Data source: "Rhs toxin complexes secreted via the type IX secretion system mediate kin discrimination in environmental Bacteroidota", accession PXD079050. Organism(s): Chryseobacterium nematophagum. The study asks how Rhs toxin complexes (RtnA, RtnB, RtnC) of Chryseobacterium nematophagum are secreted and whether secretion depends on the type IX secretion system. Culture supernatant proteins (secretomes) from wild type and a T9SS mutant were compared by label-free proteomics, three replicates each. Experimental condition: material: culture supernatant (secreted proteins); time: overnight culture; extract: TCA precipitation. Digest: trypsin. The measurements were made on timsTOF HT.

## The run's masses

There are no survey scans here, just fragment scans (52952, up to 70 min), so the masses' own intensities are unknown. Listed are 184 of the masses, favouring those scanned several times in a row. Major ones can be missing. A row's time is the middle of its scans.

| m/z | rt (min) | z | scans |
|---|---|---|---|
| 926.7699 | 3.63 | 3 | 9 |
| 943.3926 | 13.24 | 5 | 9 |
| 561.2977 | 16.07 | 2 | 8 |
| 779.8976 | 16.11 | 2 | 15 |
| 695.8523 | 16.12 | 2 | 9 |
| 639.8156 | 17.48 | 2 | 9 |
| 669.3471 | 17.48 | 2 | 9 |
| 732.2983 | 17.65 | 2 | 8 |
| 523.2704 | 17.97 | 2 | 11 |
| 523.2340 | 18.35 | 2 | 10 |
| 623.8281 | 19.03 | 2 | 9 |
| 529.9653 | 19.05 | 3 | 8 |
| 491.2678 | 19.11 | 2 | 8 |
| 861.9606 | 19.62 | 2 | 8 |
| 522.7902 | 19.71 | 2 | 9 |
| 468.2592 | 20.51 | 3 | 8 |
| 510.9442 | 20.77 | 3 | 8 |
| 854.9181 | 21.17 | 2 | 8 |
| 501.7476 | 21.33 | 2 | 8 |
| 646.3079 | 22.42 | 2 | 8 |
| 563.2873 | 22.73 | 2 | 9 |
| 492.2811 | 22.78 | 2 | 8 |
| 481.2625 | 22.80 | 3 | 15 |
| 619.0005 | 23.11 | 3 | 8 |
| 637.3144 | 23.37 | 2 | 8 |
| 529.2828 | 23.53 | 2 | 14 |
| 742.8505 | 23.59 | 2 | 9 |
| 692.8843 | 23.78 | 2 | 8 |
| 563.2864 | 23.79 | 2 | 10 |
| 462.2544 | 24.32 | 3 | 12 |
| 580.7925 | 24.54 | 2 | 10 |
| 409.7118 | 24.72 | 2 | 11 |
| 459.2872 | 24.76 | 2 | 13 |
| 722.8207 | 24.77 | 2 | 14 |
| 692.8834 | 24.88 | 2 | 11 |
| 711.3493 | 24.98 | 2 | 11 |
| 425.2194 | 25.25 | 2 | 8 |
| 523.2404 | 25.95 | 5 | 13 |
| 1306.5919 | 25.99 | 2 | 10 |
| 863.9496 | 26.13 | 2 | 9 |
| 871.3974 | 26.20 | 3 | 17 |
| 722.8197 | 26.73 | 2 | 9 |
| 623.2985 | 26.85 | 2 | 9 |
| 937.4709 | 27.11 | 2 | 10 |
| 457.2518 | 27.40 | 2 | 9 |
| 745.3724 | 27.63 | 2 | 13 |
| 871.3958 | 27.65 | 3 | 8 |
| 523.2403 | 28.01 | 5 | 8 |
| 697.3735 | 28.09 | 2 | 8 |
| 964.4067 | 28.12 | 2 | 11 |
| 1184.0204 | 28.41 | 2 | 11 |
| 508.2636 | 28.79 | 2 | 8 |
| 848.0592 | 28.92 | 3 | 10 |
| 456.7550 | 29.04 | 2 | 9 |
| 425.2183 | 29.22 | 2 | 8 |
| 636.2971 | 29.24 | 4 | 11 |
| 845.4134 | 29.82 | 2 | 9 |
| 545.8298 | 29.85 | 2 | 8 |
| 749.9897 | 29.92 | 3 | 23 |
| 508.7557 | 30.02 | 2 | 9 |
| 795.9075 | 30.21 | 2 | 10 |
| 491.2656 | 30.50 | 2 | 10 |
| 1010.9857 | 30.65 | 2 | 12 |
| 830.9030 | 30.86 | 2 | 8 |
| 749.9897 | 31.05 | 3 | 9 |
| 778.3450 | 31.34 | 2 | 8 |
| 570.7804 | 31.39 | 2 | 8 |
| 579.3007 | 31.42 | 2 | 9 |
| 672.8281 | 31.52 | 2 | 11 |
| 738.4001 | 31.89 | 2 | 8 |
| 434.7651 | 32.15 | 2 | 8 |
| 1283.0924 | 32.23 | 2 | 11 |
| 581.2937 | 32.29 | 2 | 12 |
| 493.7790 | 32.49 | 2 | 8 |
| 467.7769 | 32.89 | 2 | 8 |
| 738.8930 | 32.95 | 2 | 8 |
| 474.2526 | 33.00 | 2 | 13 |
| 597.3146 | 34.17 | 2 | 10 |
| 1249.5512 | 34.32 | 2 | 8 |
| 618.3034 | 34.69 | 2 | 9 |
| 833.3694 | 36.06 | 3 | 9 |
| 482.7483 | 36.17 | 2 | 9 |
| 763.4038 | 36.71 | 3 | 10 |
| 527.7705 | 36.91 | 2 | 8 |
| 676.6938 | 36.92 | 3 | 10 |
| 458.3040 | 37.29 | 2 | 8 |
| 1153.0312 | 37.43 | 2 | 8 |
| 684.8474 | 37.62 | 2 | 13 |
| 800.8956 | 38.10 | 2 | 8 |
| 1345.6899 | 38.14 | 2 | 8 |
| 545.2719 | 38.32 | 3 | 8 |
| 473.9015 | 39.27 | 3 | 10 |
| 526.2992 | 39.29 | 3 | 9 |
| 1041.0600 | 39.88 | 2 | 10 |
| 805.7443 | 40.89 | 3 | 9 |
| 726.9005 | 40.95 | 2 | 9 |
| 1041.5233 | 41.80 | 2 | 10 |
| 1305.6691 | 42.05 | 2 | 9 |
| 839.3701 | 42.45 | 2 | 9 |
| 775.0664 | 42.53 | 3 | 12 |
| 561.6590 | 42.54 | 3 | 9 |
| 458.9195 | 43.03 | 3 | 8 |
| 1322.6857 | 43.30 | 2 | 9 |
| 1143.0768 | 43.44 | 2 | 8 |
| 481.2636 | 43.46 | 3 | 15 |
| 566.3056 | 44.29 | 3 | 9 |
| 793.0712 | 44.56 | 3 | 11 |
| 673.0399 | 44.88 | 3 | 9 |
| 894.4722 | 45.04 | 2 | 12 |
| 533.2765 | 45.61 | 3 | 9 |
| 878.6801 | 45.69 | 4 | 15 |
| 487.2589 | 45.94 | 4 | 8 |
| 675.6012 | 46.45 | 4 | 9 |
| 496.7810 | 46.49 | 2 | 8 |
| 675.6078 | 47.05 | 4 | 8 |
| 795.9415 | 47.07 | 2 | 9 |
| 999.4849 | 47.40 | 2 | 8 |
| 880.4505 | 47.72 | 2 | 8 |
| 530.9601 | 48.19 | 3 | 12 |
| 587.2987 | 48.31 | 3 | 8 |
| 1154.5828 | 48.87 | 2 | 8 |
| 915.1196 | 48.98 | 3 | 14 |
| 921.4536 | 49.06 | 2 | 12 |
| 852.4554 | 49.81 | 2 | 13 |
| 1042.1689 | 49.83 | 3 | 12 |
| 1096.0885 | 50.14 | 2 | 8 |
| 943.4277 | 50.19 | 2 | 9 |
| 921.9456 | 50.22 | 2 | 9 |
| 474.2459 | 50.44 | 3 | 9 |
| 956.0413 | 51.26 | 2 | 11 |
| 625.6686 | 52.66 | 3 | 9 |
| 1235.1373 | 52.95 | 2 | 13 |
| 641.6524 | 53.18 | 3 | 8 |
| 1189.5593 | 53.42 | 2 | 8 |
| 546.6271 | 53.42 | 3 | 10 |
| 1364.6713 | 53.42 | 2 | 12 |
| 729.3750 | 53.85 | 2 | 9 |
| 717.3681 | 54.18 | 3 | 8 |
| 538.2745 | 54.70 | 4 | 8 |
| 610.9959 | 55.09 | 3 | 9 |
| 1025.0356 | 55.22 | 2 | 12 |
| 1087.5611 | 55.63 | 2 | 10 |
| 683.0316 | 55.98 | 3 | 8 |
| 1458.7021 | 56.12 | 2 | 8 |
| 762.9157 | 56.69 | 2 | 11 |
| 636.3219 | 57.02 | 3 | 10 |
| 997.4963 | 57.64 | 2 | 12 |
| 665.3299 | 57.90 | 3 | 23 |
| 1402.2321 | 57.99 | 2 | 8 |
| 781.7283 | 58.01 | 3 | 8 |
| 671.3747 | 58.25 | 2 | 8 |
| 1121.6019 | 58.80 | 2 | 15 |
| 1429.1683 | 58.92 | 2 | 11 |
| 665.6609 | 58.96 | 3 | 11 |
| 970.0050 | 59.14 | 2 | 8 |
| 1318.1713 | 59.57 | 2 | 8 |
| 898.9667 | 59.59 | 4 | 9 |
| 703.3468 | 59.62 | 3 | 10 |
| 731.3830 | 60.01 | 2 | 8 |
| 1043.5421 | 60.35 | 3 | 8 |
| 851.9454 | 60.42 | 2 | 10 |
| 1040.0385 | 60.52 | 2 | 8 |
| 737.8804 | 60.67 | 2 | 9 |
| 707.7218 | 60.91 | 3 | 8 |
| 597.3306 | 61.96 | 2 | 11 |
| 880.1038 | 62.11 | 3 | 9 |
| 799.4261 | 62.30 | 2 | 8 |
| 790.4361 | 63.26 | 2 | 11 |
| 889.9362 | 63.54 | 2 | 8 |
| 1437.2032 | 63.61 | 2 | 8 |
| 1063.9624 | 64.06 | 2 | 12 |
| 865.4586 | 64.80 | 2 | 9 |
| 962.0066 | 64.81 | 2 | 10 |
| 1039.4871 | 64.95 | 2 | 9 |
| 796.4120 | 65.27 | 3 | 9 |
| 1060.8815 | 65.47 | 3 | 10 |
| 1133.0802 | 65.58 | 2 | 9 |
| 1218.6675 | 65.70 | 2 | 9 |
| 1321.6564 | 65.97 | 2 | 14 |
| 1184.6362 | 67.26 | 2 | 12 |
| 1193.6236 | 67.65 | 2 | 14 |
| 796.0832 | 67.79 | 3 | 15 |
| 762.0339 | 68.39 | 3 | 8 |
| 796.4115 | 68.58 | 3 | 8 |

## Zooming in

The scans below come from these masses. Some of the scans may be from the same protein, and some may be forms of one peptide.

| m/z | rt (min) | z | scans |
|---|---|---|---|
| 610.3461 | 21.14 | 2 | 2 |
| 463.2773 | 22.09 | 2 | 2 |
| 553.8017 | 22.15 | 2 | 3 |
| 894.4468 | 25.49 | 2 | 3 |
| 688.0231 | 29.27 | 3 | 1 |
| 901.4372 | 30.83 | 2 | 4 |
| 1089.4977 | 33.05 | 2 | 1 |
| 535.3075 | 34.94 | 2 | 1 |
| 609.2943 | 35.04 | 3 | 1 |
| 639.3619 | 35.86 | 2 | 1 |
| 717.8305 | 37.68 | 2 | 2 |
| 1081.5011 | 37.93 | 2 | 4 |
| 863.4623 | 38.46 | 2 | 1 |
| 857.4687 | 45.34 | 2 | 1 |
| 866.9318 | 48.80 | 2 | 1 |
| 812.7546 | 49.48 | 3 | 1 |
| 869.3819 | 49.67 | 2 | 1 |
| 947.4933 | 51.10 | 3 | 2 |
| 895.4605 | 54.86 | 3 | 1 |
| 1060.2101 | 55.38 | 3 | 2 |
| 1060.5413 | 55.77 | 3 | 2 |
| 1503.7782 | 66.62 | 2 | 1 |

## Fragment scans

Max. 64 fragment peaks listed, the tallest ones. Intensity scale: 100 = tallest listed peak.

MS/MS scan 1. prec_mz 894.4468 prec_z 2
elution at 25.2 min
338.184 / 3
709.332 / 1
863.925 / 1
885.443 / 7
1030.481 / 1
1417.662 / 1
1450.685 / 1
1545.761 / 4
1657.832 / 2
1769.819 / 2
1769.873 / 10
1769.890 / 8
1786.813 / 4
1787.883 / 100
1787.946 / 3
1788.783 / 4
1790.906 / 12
Match: EIKKEETLNYSDYR (about even, 60%); else something unlisted (about even, 40%)
Protein: Histidine kinase (D1632_11635, A0A3M7L8E5), if the peptide is right
What each peak is:
y2+: 338.184
y11++: 709.332
precursor-H2O++: 885.443
y11+: 1417.662
b12+: 1450.685
y12+: 1545.761
precursor+: 1787.883

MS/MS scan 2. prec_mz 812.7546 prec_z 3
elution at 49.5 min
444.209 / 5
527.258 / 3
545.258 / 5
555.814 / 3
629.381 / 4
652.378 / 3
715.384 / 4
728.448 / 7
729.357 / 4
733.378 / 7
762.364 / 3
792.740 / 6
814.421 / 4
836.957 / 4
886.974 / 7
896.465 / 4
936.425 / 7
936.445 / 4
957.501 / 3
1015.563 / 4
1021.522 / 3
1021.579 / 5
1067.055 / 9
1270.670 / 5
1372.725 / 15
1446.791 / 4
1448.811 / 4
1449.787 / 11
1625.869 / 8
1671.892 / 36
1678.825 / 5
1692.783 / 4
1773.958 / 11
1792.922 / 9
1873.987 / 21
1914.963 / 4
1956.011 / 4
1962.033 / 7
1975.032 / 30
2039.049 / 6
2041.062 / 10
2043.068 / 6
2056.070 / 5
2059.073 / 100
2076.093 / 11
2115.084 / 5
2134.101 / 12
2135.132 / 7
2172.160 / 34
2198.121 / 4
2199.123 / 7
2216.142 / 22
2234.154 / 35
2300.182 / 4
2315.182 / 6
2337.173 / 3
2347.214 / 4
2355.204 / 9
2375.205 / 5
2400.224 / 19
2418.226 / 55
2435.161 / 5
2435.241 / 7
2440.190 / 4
Match: TTTGTTTTPGAYVYPDRFFVLK (highly likely, 90%)
Protein: HmuY protein (D1632_13140, A0A3M7L735)
What each peak is:
b5-H2O+: 444.209
b6-H2O+: 545.258
y11-NH3++: 715.384
y15++: 886.974
y8+: 1021.579
y19++: 1067.055
y11+: 1446.791
y14+: 1671.892
y16+: 1873.987
y17+: 1975.032
y18-NH3+: 2059.073
y18+: 2076.093
y19-H2O+: 2115.084
y20-H2O+: 2216.142
y20+: 2234.154
Another precursor seems to contribute: FLLPGIIDDQVHFREPGLTHK/3 at m/z 811.45, with y6+ 652.378, y14+ 1678.825, y17+ 1962.033, y19+ 2172.160

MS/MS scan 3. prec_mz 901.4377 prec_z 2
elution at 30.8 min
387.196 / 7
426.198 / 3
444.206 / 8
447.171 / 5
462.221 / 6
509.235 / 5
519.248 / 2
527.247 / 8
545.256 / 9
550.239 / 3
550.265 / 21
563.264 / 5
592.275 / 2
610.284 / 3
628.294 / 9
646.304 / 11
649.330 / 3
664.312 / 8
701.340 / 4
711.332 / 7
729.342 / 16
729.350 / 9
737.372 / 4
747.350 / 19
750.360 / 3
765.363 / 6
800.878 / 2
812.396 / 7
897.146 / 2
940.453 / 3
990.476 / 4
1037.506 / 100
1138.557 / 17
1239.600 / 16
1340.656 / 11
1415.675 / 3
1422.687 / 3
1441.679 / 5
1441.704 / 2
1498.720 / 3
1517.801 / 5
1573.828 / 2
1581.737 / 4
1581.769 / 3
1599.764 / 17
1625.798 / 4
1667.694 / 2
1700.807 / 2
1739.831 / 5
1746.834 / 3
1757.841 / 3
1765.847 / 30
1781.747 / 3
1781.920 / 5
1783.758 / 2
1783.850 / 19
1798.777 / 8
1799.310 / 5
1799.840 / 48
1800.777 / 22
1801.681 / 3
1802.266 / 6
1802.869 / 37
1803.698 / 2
Relative to scan 2, the neutral mass is about 634.38 Da lighter. Shifted by that mass: scan 2's y8+ to 387.196 (y3+ here), y11+ to 812.396 (y6+ here), y14+ to 1037.506 (y9+ here), y16+ to 1239.600 (y11+ here), y17+ to 1340.656 (y12+ here).
Match: TTTGTTTTPGAYVYPDR (almost certain, 99%)
Protein: HmuY protein (D1632_13140, A0A3M7L735)
What each peak is:
y3+: 387.196
b5-H2O+: 444.206
b5+: 462.221
y9++: 519.248
b6-H2O+: 545.256
y4+: 550.265
b6+: 563.264
b7-H2O+: 646.304
y5+: 649.330
b7+: 664.312
a8+: 737.372
b8-H2O+: 747.350
b8+: 765.363
y6+: 812.396
y8+: 940.453
b11+: 990.476
y9+: 1037.506
y10+: 1138.557
y11+: 1239.600
y12+: 1340.656
b14+: 1415.675
y13+: 1441.704
y14+: 1498.720
y15-H2O+: 1581.769
y15+: 1599.764
y16+: 1700.807

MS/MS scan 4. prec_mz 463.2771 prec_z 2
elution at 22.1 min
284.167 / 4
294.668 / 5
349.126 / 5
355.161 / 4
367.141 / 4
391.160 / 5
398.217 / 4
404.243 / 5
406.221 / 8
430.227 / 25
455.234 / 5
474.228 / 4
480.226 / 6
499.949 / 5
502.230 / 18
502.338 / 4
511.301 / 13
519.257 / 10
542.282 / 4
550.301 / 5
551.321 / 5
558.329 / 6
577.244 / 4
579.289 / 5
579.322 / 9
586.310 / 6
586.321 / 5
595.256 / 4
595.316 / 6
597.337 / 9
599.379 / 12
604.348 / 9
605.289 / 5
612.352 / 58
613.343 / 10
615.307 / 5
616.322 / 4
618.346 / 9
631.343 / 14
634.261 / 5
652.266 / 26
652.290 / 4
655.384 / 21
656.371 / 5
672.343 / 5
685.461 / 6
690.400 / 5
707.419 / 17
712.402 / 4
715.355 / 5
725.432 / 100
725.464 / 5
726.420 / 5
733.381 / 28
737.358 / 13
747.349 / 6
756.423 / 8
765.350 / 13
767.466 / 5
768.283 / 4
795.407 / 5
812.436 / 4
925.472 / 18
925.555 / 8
Match: TVITINHK (almost certain, 99%)
Protein: Histidine kinase (D1632_11635, A0A3M7L8E5)
What each peak is:
y2+: 284.167
y3+: 398.217
y7-NH3++: 404.243
y4+: 511.301
y5-NH3+: 595.316
y5+: 612.352
y6-H2O+: 707.419
y6+: 725.432
precursor+: 925.555
Another precursor seems to contribute: KFENITPKPDAK/3 at m/z 463.26, with b4+ 519.257, y5+ 558.329, y6+ 655.384, y7+ 756.423

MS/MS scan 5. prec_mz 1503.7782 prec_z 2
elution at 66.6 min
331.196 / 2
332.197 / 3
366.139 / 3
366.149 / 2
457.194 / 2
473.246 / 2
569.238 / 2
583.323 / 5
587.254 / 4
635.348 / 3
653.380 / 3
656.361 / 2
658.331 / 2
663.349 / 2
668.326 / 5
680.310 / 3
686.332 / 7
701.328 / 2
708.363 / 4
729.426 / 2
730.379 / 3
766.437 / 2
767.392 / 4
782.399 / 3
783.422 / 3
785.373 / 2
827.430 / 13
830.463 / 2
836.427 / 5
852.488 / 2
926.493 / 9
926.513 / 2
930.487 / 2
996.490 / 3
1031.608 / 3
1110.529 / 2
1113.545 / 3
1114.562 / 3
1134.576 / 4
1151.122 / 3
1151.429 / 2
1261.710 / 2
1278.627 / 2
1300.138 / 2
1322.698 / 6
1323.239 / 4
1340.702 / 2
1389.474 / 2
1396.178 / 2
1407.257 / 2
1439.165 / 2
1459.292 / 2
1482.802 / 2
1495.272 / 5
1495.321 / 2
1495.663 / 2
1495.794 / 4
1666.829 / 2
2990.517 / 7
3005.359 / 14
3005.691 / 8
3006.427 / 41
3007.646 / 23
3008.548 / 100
Match: EADVASLQSIVQVGTFNIANLQYVDSPK (about even, 60%); else something unlisted (about even, 40%)
Protein: HmuY protein (D1632_13140, A0A3M7L735), if the peptide is right
What each peak is:
y3+: 331.196
b7-H2O+: 668.326
b7+: 686.332
y6+: 708.363
b10-H2O+: 996.490
y10+: 1134.576
b13-H2O+: 1322.698
b13+: 1340.702
precursor-NH3++: 1495.272
y15+: 1666.829

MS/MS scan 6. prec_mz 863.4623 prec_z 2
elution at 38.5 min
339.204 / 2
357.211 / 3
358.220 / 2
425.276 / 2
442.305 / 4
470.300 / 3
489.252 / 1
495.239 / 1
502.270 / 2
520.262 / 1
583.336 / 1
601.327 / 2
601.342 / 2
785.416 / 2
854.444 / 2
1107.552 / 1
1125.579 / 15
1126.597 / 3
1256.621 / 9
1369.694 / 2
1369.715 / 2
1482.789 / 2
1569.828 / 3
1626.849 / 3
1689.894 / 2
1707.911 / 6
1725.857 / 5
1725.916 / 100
Match: VGSLIMPYKIESSSSK (highly likely, 90%)
Protein: Histidine kinase (D1632_11635, A0A3M7L8E5)
What each peak is:
b4-H2O+: 339.204
b4+: 357.211
a5+: 442.305
b5+: 470.300
y5+: 495.239
MPYK internal: 520.262
b6-H2O+: 583.336
b6+: 601.342
y14++: 785.416
precursor-H2O++: 854.444
y10-H2O+: 1107.552
y10+: 1125.579
y11+: 1256.621
y12+: 1369.694
y13+: 1482.789
y14+: 1569.828
y15+: 1626.849
precursor+: 1725.916

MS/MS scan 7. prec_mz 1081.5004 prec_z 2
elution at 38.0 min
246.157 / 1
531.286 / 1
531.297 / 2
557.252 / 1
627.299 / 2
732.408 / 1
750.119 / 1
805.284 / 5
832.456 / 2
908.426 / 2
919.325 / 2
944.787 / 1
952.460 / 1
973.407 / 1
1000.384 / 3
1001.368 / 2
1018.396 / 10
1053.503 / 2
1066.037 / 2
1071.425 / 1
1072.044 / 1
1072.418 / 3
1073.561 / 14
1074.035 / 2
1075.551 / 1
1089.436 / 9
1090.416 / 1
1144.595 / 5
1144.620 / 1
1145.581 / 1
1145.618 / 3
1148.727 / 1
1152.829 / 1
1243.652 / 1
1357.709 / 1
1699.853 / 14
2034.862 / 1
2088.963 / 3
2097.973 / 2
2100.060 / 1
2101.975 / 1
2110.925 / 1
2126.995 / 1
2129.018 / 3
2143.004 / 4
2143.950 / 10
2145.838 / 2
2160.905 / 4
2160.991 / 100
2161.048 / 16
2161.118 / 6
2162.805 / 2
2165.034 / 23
Match: EMSDPNMNVAPGSTSLGVEAR (highly likely, 90%)
Protein: HmuY protein (D1632_13140, A0A3M7L735)
What each peak is:
y2+: 246.157
y5+: 531.286
b7+: 805.284
y8+: 832.456
b8+: 919.325
b9-H2O+: 1000.384
b9-NH3+: 1001.368
b9+: 1018.396
b10-H2O+: 1071.425
b10-NH3+: 1072.418
y11+: 1073.561
b10+: 1089.436
y12+: 1144.595
y13+: 1243.652
y14+: 1357.709
y17+: 1699.853

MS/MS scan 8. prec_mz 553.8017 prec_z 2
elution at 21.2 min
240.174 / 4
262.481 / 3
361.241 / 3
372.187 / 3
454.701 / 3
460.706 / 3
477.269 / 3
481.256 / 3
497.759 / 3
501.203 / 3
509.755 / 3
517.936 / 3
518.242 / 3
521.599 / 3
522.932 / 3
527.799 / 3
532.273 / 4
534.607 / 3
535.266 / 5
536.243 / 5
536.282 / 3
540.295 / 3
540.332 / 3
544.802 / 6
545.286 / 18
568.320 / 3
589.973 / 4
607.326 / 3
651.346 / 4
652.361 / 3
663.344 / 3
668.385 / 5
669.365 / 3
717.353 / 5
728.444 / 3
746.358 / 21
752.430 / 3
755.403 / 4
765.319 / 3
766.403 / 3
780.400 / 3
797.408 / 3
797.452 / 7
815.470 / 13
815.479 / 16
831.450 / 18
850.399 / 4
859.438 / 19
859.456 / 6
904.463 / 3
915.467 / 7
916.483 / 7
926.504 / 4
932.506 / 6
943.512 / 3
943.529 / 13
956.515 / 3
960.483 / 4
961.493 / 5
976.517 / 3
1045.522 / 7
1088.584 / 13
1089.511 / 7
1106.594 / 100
Match: YQSRPNLTK (almost certain, 99%)
Protein: Histidine kinase (D1632_11635, A0A3M7L8E5)
What each peak is:
y3+: 361.241
b4-NH3+: 518.242
b4+: 535.266
precursor-H2O++: 544.802
precursor-NH3++: 545.286
y6+: 728.444
b6+: 746.358
y7-H2O+: 797.452
y7+: 815.470
a7+: 831.450
b7+: 859.438
y8-NH3+: 926.504
y8+: 943.529
b8+: 960.483
b8+ isotope: 961.493
precursor+: 1106.594

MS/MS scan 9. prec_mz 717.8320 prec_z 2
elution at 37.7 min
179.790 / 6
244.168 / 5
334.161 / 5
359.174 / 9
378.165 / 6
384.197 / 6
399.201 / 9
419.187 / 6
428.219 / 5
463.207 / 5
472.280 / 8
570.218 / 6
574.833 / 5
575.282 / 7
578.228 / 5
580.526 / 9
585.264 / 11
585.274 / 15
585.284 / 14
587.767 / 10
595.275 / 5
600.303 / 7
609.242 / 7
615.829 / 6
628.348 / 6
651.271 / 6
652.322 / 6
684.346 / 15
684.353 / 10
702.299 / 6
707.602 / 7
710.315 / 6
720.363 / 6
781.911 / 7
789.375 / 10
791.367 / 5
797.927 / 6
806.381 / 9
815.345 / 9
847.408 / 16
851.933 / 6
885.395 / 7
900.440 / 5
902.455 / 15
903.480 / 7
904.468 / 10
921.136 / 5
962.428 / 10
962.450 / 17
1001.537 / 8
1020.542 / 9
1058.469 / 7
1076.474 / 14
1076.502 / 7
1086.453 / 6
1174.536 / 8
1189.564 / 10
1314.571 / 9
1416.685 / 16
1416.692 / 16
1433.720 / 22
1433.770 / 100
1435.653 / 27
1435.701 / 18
Match: MNINDYVWHDK (almost certain, 99%)
Protein: Uncharacterized protein (D1632_10700, A0A3M7LEZ9)
What each peak is:
y5-NH3++: 334.161
b3+: 359.174
y3+: 399.201
y4+: 585.274
y9++: 595.275
y5+: 684.346
y6+: 847.408
y7+: 962.428
y8-H2O+: 1058.469
y8+: 1076.474
y9+: 1189.564

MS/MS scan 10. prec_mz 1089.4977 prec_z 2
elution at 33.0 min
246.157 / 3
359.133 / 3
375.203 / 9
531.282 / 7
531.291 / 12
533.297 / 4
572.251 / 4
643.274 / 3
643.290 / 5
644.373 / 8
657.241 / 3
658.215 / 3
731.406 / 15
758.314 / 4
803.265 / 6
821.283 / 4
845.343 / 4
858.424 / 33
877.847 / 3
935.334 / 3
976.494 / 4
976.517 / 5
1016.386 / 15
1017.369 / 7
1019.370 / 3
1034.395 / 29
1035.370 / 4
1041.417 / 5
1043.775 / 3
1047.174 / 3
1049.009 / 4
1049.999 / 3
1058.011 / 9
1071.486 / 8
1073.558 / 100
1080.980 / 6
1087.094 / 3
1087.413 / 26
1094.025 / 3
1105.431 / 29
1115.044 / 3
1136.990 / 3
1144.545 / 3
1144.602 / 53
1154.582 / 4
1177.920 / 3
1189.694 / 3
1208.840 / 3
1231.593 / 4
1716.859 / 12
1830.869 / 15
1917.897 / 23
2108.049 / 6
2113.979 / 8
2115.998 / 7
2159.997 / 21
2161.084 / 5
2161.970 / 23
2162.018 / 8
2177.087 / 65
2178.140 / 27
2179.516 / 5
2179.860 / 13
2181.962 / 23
Compared with scan 7, the neutral mass is about 15.99 Da heavier. Recurring here: scan 7's y2+, y5+, y11+ and y12+. Shifted by that mass: scan 7's b7+ to 821.283, b8+ to 935.334, b9+ to 1034.395, b10+ to 1105.431.
Match: EMSDPNM(+15.99)NVAPGSTSLGVEAR (almost certain, 99%)
Protein: HmuY protein (D1632_13140, A0A3M7L735)
What each peak is:
y2+: 246.157
y3+: 375.203
y5+: 531.291
PNM(+15.99)NV internal: 572.251
PNM(+15.99)NVA internal: 643.290
y6+: 644.373
y7+: 731.406
b7-H2O+: 803.265
b7+: 821.283
y17++: 858.424
b8+: 935.334
y10+: 976.517
b9-H2O+: 1016.386
b9-NH3+: 1017.369
b9+: 1034.395
y11+: 1073.558
precursor-NH3++: 1080.980
b10-H2O+: 1087.413
b10+: 1105.431
y12+: 1144.602
y18+: 1830.869
y19+: 1917.897

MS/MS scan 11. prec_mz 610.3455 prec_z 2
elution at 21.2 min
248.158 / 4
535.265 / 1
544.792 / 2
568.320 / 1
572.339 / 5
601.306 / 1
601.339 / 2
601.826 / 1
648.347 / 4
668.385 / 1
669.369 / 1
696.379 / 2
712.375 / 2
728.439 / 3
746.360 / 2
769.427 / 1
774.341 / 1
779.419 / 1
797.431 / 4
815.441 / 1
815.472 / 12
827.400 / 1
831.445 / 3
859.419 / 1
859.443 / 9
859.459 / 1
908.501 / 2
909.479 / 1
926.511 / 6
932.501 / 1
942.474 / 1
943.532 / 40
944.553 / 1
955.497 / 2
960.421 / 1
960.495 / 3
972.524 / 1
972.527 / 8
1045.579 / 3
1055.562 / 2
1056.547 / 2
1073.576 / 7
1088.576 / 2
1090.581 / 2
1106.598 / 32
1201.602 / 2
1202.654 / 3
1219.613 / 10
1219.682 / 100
Compared with scan 8, this peptide measures about 113.09 Da heavier. Shared peaks include scan 8's y6+, y7+ and y8+. Shifted by that mass: scan 8's b4+ to 648.347 (b5+ here), b6+ to 859.443 (b7+ here), b7+ to 972.527 (b8+ here), b8+ to 1073.576 (b9+ here).
Match: IYQSRPNLTK (almost certain, 99%)
Protein: Histidine kinase (D1632_11635, A0A3M7L8E5)
What each peak is:
y2+: 248.158
YQSR internal: 535.265
y9-H2O++: 544.792
y5+: 572.339
precursor-H2O++: 601.339
precursor-NH3++: 601.826
b5+: 648.347
y6+: 728.439
y7+: 815.472
a7+: 831.445
b7+: 859.443
y8-NH3+: 926.511
y8+: 943.532
b8-NH3+: 955.497
b8+: 972.527
a9+: 1045.579
b9-H2O+: 1055.562
b9-NH3+: 1056.547
b9+: 1073.576
y9-H2O+: 1088.576
y9+: 1106.598
precursor+: 1219.682
Another precursor seems to contribute: YTKDHEWIK/2 at m/z 610.31, with y5+ 712.375, b6+ 774.341, y6+ 827.400, b7+ 960.421

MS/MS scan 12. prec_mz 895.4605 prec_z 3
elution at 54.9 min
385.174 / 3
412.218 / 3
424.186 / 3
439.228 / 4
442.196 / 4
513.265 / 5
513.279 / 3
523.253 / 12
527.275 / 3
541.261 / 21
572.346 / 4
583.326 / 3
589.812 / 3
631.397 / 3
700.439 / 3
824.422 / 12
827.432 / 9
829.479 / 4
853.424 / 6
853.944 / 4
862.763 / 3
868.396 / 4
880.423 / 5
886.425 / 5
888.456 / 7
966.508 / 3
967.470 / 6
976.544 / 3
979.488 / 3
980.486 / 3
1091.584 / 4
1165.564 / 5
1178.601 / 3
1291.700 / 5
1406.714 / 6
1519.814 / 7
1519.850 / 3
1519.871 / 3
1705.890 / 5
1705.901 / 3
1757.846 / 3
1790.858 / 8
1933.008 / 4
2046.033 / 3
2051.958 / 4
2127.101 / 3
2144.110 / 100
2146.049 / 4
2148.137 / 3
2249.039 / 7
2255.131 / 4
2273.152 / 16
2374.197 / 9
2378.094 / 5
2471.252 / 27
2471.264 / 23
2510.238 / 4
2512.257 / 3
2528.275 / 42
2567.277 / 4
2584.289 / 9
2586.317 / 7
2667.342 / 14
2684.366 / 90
Match: VGGPTEPNQVWIDLSDFEKPTINK (almost certain, 99%)
Protein: HmuY protein (D1632_13140, A0A3M7L735)
What each peak is:
GPTE internal: 385.174
b5+: 412.218
PNQV internal: 439.228
TEPN internal: 442.196
a6+: 513.265
b6-H2O+: 523.253
b6+: 541.261
y5+: 572.346
y10++: 589.812
y6+: 700.439
y21+++: 824.422
y7+: 829.479
b9+: 880.423
y8+: 976.544
b10+: 979.488
b10+ isotope: 980.486
y9+: 1091.584
b11+: 1165.564
y10+: 1178.601
y11+: 1291.700
y12+: 1406.714
y13+: 1519.814
y14+: 1705.890
y16+: 1933.008
y18-NH3+: 2127.101
y18+: 2144.110
y19-H2O+: 2255.131
y19+: 2273.152
y20+: 2374.197
y21+: 2471.252
y22-H2O+: 2510.238
y22+: 2528.275
y23-H2O+: 2567.277
precursor+: 2684.366

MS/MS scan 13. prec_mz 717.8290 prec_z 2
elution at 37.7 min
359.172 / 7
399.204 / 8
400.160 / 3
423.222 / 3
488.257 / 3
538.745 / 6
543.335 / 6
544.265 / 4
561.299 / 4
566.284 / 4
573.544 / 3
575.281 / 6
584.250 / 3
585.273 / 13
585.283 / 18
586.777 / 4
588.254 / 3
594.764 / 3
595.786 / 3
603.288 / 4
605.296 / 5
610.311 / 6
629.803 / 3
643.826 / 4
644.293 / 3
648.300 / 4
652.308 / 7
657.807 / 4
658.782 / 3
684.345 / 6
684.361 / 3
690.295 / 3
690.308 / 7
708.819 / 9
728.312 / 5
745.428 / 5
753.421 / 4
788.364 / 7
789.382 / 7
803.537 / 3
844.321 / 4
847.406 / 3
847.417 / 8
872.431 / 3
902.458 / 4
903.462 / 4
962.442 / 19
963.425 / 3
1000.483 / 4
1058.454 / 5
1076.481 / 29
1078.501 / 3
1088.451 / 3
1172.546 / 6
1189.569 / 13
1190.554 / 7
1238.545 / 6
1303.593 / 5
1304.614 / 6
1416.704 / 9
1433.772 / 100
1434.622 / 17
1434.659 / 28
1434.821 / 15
The same precursor as scan 9 and at about the same time. Shared peaks include scan 9's b3+, y3+, y4+, y5+, y6+, y7+, y8+ and y9+.
Match: MNINDYVWHDK (almost certain, 99%)
Protein: Uncharacterized protein (D1632_10700, A0A3M7LEZ9)
What each peak is:
b3+: 359.172
y3+: 399.204
y8++: 538.745
y4+: 585.283
y9-NH3++: 586.777
b5+: 588.254
y10++: 652.308
y5+: 684.345
precursor-H2O++: 708.819
y6+: 847.406
y7+: 962.442
y8-H2O+: 1058.454
y8+: 1076.481
y9-NH3+: 1172.546
y9+: 1189.569
y10+: 1303.593
precursor+: 1434.659

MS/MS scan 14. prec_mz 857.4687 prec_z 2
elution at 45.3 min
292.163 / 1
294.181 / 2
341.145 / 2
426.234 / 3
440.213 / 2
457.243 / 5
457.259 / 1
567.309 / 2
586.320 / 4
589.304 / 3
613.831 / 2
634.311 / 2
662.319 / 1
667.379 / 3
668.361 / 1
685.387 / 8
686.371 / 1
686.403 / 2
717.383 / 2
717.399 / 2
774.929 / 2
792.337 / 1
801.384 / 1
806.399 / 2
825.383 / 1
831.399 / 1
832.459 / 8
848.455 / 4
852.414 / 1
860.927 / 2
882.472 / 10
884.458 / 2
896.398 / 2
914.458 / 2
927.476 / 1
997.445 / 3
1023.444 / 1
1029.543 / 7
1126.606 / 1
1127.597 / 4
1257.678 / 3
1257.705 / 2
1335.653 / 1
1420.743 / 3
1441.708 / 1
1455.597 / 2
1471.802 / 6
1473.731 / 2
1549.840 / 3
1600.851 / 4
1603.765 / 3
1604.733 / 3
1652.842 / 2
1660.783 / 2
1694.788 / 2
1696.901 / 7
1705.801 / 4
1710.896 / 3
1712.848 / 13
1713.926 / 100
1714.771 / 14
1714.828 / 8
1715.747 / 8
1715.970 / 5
Match: IETNKVFPTNIYKF (almost certain, 99%)
Protein: Histidine kinase (D1632_11635, A0A3M7L8E5)
What each peak is:
y2+: 294.181
PTNI internal: 426.234
b4-H2O+: 440.213
y3+: 457.243
b5+: 586.320
b6-H2O+: 667.379
b6-NH3+: 668.361
b6+: 685.387
b13++: 774.929
b7+: 832.459
precursor-H2O++: 848.455
y7+: 882.472
y8+: 1029.543
b10-H2O+: 1126.606
b11+: 1257.678
b12+: 1420.743
y12+: 1471.802
y13+: 1600.851
precursor+: 1713.926

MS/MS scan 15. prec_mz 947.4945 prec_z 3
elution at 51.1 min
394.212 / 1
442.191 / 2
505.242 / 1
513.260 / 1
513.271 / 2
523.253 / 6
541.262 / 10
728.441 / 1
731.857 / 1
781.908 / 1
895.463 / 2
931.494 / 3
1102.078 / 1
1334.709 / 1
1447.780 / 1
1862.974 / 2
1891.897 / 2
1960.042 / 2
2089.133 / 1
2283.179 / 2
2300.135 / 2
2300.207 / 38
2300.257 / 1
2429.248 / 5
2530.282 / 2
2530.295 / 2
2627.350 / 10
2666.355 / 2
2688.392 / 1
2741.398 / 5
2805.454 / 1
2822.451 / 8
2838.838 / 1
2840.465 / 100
Compared with scan 12, the neutral mass is about 156.10 Da heavier. The peaks in common include that scan's b6+. Moved by the same mass: that scan's y5+ to 728.441 (y6+ here), y10+ to 1334.709 (y11+ here), y11+ to 1447.780 (y12+ here), y18+ to 2300.207 (y19+ here), y19+ to 2429.248 (y20+ here).
Match: VGGPTEPNQVWIDLSDFEKPTINKR (almost certain, 99%)
Protein: HmuY protein (D1632_13140, A0A3M7L735)
What each peak is:
b5-H2O+: 394.212
TEPN internal: 442.191
b6-H2O+: 523.253
b6+: 541.262
y6+: 728.441
y13++: 781.908
y23+++: 895.463
y15++: 931.494
y18++: 1102.078
y11+: 1334.709
y12+: 1447.780
y19-NH3+: 2283.179
y19+: 2300.207
y20+: 2429.248
y21+: 2530.295
y22+: 2627.350
b24+: 2666.355
y24+: 2741.398
precursor+: 2840.465

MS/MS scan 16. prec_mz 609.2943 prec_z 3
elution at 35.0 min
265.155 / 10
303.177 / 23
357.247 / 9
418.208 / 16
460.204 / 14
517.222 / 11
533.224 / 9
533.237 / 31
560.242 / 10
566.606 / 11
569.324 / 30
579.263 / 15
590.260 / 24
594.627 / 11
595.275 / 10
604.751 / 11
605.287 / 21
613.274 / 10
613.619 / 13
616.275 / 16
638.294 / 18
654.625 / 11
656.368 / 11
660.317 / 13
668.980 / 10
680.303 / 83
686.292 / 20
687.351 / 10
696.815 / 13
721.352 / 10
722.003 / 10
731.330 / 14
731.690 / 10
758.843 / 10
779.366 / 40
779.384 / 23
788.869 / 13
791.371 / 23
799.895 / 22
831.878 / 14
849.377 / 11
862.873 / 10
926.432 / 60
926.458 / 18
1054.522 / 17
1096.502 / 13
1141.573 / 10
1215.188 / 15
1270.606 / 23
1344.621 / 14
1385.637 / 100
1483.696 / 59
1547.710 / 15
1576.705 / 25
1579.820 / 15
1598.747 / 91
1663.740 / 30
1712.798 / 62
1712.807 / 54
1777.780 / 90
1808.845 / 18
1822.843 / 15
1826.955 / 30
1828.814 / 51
Match: LNNVDESKFVFDDQR (almost certain, 99%)
Protein: HmuY protein (D1632_13140, A0A3M7L735)
What each peak is:
y2+: 303.177
y3+: 418.208
DESK internal: 460.204
y4+: 533.237
y5+: 680.303
y6+: 779.366
y13-NH3++: 791.371
y7+: 926.432
y8+: 1054.522
y9+: 1141.573
y10+: 1270.606
y11+: 1385.637
y13+: 1598.747
y14+: 1712.798

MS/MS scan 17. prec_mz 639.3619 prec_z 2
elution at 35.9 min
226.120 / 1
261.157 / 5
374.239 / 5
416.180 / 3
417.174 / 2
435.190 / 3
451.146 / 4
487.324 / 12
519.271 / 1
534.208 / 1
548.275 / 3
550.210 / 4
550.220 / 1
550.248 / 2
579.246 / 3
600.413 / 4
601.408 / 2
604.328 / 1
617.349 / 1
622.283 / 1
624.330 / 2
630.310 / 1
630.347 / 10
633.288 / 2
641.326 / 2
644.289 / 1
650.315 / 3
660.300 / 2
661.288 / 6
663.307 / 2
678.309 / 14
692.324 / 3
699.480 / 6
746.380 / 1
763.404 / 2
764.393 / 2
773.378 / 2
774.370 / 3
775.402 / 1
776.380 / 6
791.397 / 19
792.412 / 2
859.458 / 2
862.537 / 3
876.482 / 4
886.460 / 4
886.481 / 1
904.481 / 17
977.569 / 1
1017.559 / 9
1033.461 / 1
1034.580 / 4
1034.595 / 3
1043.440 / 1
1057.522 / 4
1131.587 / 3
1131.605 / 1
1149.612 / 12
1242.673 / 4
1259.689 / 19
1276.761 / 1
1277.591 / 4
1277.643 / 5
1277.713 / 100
Match: KDGDYVILLNK (almost certain, 99%)
Protein: Histidine kinase (D1632_11635, A0A3M7L8E5)
What each peak is:
b2-H2O+: 226.120
y2+: 261.157
y3+: 374.239
b4+: 416.180
GDYV internal: 435.190
DGDY internal: 451.146
y4+: 487.324
b5+: 579.246
y5+: 600.413
precursor-H2O++: 630.347
a6+: 650.315
b6-H2O+: 660.300
b6-NH3+: 661.288
b6+: 678.309
y6+: 699.480
a7+: 763.404
b7-H2O+: 773.378
b7-NH3+: 774.370
b7+: 791.397
y7+: 862.537
a8+: 876.482
b8-H2O+: 886.460
b8+: 904.481
y8+: 977.569
b9+: 1017.559
y9+: 1034.595
b10+: 1131.605
y10+: 1149.612
precursor+: 1277.713

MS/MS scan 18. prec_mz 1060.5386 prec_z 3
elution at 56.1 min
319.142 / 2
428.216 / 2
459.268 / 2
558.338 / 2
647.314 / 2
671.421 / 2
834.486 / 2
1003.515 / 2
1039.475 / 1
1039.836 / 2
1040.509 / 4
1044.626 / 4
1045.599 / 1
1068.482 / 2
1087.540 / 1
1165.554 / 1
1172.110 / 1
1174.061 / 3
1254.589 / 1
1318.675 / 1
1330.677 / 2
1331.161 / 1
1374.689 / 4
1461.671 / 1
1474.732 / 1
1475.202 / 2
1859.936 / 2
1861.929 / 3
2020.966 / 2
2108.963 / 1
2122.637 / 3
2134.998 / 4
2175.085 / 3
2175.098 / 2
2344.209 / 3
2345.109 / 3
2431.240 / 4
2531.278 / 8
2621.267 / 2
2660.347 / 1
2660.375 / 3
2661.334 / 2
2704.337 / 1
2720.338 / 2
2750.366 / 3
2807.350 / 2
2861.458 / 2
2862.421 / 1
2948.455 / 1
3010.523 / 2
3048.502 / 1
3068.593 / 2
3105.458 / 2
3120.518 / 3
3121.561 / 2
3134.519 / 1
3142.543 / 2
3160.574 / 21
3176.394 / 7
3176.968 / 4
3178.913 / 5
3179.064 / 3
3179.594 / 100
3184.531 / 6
Match: GNFLSQTSGIEAIKENDSEN(+0.98)PIYLVNLGR (less likely, 35%); else GNFLSQTSGIEAIKEN(+0.98)DSENPIYLVNLGR (less likely, 35%); else GNFLSQTSGIEAIKENDSENPIYLVNLGR with an M+1 precursor (less likely, 10%); else something unlisted (less likely, 20%)
Protein: HmuY protein (D1632_13140, A0A3M7L735)
What each peak is (first sequence):
b3+: 319.142
y4+: 459.268
y5+: 558.338
b6+: 647.314
y6+: 671.421
y7+: 834.486
y27+++: 1003.515
y9+: 1044.626
b20++: 1068.482
b13+: 1318.675
y24++: 1331.161
y25++: 1374.689
b27++: 1474.732
y16+: 1861.929
b19+: 2020.966
y19+: 2175.098
y24+: 2661.334
y26+: 2861.458
b27+: 2948.455
precursor+: 3179.594

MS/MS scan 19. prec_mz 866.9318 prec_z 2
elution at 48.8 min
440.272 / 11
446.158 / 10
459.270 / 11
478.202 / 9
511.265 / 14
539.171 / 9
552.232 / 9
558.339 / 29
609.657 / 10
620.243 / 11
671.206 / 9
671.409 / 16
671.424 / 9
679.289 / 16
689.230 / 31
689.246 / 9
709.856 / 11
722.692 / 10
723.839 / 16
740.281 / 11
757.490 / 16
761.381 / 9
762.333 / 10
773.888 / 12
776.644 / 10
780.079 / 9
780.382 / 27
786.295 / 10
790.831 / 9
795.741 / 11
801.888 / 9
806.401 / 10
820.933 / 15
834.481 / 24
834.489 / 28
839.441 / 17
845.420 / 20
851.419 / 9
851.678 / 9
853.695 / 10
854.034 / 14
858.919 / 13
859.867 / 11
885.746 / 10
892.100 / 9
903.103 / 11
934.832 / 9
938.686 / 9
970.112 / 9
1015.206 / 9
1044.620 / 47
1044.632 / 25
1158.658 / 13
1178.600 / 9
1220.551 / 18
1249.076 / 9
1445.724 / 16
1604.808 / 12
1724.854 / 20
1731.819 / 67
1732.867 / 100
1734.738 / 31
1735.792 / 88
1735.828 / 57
Match: ENDSENPIYLVNLGR (almost certain, 99%)
Protein: HmuY protein (D1632_13140, A0A3M7L735)
What each peak is:
b4+: 446.158
y4+: 459.270
y5+: 558.339
y6+: 671.424
b6+: 689.230
b7+: 786.295
y7+: 834.481
y9+: 1044.620
y10+: 1158.658
precursor+: 1732.867

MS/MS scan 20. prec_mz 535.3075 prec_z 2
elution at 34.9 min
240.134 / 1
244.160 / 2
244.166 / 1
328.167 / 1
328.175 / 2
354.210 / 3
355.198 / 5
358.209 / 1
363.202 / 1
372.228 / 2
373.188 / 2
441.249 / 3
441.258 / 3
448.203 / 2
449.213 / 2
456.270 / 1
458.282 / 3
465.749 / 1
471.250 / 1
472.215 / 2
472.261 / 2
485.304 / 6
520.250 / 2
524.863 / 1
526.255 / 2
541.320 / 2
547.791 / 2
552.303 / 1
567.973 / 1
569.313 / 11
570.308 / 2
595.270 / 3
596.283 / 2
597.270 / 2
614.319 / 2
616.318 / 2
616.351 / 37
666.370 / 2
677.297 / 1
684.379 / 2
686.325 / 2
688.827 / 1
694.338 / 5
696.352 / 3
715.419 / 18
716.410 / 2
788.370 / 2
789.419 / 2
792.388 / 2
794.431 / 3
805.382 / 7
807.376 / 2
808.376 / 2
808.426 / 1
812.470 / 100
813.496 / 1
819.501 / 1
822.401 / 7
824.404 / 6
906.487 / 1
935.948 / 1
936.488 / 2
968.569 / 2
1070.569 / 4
Match: TGVPVMIQPK (almost certain, 99%)
Protein: HmuY protein (D1632_13140, A0A3M7L735)
What each peak is:
b3-H2O+: 240.134
y2+: 244.166
PVM internal: 328.167
b4+: 355.198
y6++: 358.209
y3+: 372.228
y8++: 456.270
y4+: 485.304
PVMIQ internal: 569.313
y5+: 616.351
PVMIQP internal: 666.370
y6+: 715.419
b8-H2O+: 808.426
y7+: 812.470
b9-NH3+: 906.487
y9+: 968.569
Another precursor seems to contribute: MIQVFDGEK/2 at m/z 533.77, with b3+ 373.188, y4+ 448.203, b4+ 472.261, y5+ 595.270, y6+ 694.338, y7+ 822.401

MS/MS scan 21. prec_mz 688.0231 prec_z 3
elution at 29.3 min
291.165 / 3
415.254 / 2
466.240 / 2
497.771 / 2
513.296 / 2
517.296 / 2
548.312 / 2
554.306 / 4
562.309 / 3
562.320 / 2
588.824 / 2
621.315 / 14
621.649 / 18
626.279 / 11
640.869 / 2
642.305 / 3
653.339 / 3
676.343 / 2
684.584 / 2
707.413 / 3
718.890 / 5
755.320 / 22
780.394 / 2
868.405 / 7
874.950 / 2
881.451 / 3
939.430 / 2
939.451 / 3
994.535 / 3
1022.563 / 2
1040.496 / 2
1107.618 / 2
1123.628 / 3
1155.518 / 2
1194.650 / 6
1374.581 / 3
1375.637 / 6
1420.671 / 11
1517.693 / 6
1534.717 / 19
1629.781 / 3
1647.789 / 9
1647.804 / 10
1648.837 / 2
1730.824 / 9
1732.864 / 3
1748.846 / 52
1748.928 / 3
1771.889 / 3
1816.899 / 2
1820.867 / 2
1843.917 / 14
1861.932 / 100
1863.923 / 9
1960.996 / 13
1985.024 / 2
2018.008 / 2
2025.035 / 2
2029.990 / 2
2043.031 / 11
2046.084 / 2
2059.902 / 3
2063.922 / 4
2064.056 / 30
Relative to scan 4, the neutral mass is about 1136.51 Da heavier. Shifted by that mass: that scan's y2+ to 1420.671 (y13+ here), y3+ to 1534.717 (y14+ here), y4+ to 1647.804 (y15+ here), y5+ to 1748.846 (y16+ here), y6+ to 1861.932 (y17+ here).
Match: TVITINHKDTAIEGYDGSK (almost certain, 99%)
Protein: Histidine kinase (D1632_11635, A0A3M7L8E5)
What each peak is:
y3+: 291.165
b4+: 415.254
TINH internal: 466.240
b10++: 562.309
b11-H2O++: 588.824
y17+++: 621.315
y17+++ isotope: 621.649
y6+: 626.279
y12++: 642.305
b13++: 718.890
y7+: 755.320
y8+: 868.405
y9+: 939.451
b9+: 1022.563
y10+: 1040.496
y11+: 1155.518
b11+: 1194.650
y13+: 1420.671
y14-NH3+: 1517.693
y14+: 1534.717
y15-H2O+: 1629.781
y15+: 1647.804
y16-H2O+: 1730.824
y16+: 1748.846
b16+: 1771.889
y17-H2O+: 1843.917
y17+: 1861.932
y18+: 1960.996

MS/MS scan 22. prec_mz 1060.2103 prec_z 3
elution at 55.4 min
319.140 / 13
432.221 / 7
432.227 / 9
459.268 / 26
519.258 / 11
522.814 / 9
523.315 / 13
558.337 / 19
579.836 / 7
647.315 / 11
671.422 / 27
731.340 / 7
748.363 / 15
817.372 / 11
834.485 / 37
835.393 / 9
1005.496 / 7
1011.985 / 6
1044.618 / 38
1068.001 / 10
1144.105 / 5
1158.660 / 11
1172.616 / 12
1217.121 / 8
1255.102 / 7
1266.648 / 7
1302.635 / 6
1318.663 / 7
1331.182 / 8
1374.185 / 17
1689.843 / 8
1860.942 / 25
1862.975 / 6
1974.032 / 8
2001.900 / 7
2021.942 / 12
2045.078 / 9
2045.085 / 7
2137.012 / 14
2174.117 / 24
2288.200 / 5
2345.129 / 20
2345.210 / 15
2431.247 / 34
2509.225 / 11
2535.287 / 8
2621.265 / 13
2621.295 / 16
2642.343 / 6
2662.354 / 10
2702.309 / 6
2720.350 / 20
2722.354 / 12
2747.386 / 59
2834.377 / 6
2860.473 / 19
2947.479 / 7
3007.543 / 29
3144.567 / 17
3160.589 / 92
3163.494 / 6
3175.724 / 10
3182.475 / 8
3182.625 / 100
Relative to scan 19, this peptide measures about 1445.76 Da heavier. Shared peaks include that scan's y4+, y5+, y6+, y7+, y9+ and y10+.
Match: GNFLSQTSGIEAIKENDSENPIYLVNLGR (almost certain, 99%)
Protein: HmuY protein (D1632_13140, A0A3M7L735)
What each peak is:
b3+: 319.140
b4+: 432.227
y4+: 459.268
b5+: 519.258
y9++: 522.814
y5+: 558.337
y10++: 579.836
b6+: 647.315
y6+: 671.422
b7-NH3+: 731.340
b7+: 748.363
b8-H2O+: 817.372
y7+: 834.485
b8+: 835.393
b10+: 1005.496
y9+: 1044.618
b20++: 1068.001
y20++: 1144.105
y10+: 1158.660
y21++: 1172.616
y23++: 1266.648
b24-NH3++: 1302.635
b13+: 1318.663
y25++: 1374.185
b16+: 1689.843
y16+: 1860.942
y17+: 1974.032
y18+: 2045.078
y19+: 2174.117
b22+: 2345.129
y22+: 2431.247
b24+: 2621.265
y24-H2O+: 2642.343
b25-H2O+: 2702.309
b25+: 2720.350
y25+: 2747.386
b26+: 2834.377
y26+: 2860.473
b27+: 2947.479
y27+: 3007.543

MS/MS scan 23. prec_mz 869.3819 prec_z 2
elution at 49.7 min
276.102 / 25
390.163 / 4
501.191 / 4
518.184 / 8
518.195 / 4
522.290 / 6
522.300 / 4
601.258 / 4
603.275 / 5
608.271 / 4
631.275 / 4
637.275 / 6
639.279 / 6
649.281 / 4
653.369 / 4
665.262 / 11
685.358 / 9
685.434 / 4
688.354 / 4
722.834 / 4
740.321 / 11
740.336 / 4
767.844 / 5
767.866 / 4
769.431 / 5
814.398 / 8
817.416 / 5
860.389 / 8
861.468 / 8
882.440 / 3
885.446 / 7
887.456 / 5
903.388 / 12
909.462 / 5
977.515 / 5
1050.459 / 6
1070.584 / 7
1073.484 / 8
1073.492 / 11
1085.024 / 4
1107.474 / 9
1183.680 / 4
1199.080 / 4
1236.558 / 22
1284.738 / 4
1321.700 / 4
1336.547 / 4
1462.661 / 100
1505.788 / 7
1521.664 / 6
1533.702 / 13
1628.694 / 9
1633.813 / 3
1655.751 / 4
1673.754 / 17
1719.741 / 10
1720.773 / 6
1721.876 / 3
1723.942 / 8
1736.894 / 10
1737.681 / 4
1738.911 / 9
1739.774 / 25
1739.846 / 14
Match: TDWDLGFYTGEDYR (highly likely, 90%)
Protein: HmuY protein (D1632_13140, A0A3M7L735)
What each peak is:
b4+: 518.184
a5+: 603.275
b5+: 631.275
y5+: 639.279
y6+: 740.321
y7+: 903.388
y8+: 1050.459
y9+: 1107.474
y12+: 1521.664

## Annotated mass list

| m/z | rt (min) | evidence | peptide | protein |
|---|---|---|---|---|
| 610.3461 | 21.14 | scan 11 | IYQSRPNLTK | Histidine kinase (A0A3M7L8E5) |
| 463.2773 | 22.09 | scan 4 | TVITINHK | Histidine kinase (A0A3M7L8E5) |
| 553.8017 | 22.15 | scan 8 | YQSRPNLTK | Histidine kinase (A0A3M7L8E5) |
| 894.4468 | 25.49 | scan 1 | EIKKEETLNYSDYR (uncertain) | Histidine kinase (A0A3M7L8E5), if the peptide is right |
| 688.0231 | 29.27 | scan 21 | TVITINHKDTAIEGYDGSK | Histidine kinase (A0A3M7L8E5) |
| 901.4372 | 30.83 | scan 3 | TTTGTTTTPGAYVYPDR | HmuY protein (A0A3M7L735) |
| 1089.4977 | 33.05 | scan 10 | EMSDPNM(+15.99)NVAPGSTSLGVEAR | HmuY protein (A0A3M7L735) |
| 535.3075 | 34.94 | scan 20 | TGVPVMIQPK | HmuY protein (A0A3M7L735) |
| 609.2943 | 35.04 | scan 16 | LNNVDESKFVFDDQR | HmuY protein (A0A3M7L735) |
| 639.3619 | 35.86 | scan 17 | KDGDYVILLNK | Histidine kinase (A0A3M7L8E5) |
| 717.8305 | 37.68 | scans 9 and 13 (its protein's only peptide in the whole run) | MNINDYVWHDK | Uncharacterized protein (A0A3M7LEZ9) (rests on one peptide) |
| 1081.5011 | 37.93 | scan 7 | EMSDPNMNVAPGSTSLGVEAR | HmuY protein (A0A3M7L735) |
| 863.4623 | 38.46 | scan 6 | VGSLIMPYKIESSSSK | Histidine kinase (A0A3M7L8E5) |
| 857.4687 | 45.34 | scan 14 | IETNKVFPTNIYKF | Histidine kinase (A0A3M7L8E5) |
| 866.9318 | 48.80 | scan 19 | ENDSENPIYLVNLGR | HmuY protein (A0A3M7L735) |
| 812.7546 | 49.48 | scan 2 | TTTGTTTTPGAYVYPDRFFVLK | HmuY protein (A0A3M7L735) |
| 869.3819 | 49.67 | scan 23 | TDWDLGFYTGEDYR | HmuY protein (A0A3M7L735) |
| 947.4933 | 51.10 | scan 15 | VGGPTEPNQVWIDLSDFEKPTINKR | HmuY protein (A0A3M7L735) |
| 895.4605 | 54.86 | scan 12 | VGGPTEPNQVWIDLSDFEKPTINK | HmuY protein (A0A3M7L735) |
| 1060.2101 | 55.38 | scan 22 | GNFLSQTSGIEAIKENDSENPIYLVNLGR | HmuY protein (A0A3M7L735) |
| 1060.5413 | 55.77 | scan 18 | GNFLSQTSGIEAIKENDSEN(+0.98)PIYLVNLGR (modification uncertain) | HmuY protein (A0A3M7L735) |
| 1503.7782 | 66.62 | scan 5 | EADVASLQSIVQVGTFNIANLQYVDSPK (uncertain) | HmuY protein (A0A3M7L735), if the peptide is right |

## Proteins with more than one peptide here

- Scans 2, 3, 7, 10, 12, 15, 16, 18, 19, 20, 22 and 23: 10 peptides of HmuY protein (D1632_13140, A0A3M7L735). These scans cover residues 41-79, 132-181, 227-236, 296-310 and 318-339 of its 370 residues. Scan 5 may belong here too.
- Scans 4, 6, 8, 11, 14, 17 and 21: 7 peptides of Histidine kinase (D1632_11635, A0A3M7L8E5). These scans cover residues 62-90 and 180-220 of its 220 residues. Scan 1 may belong here too.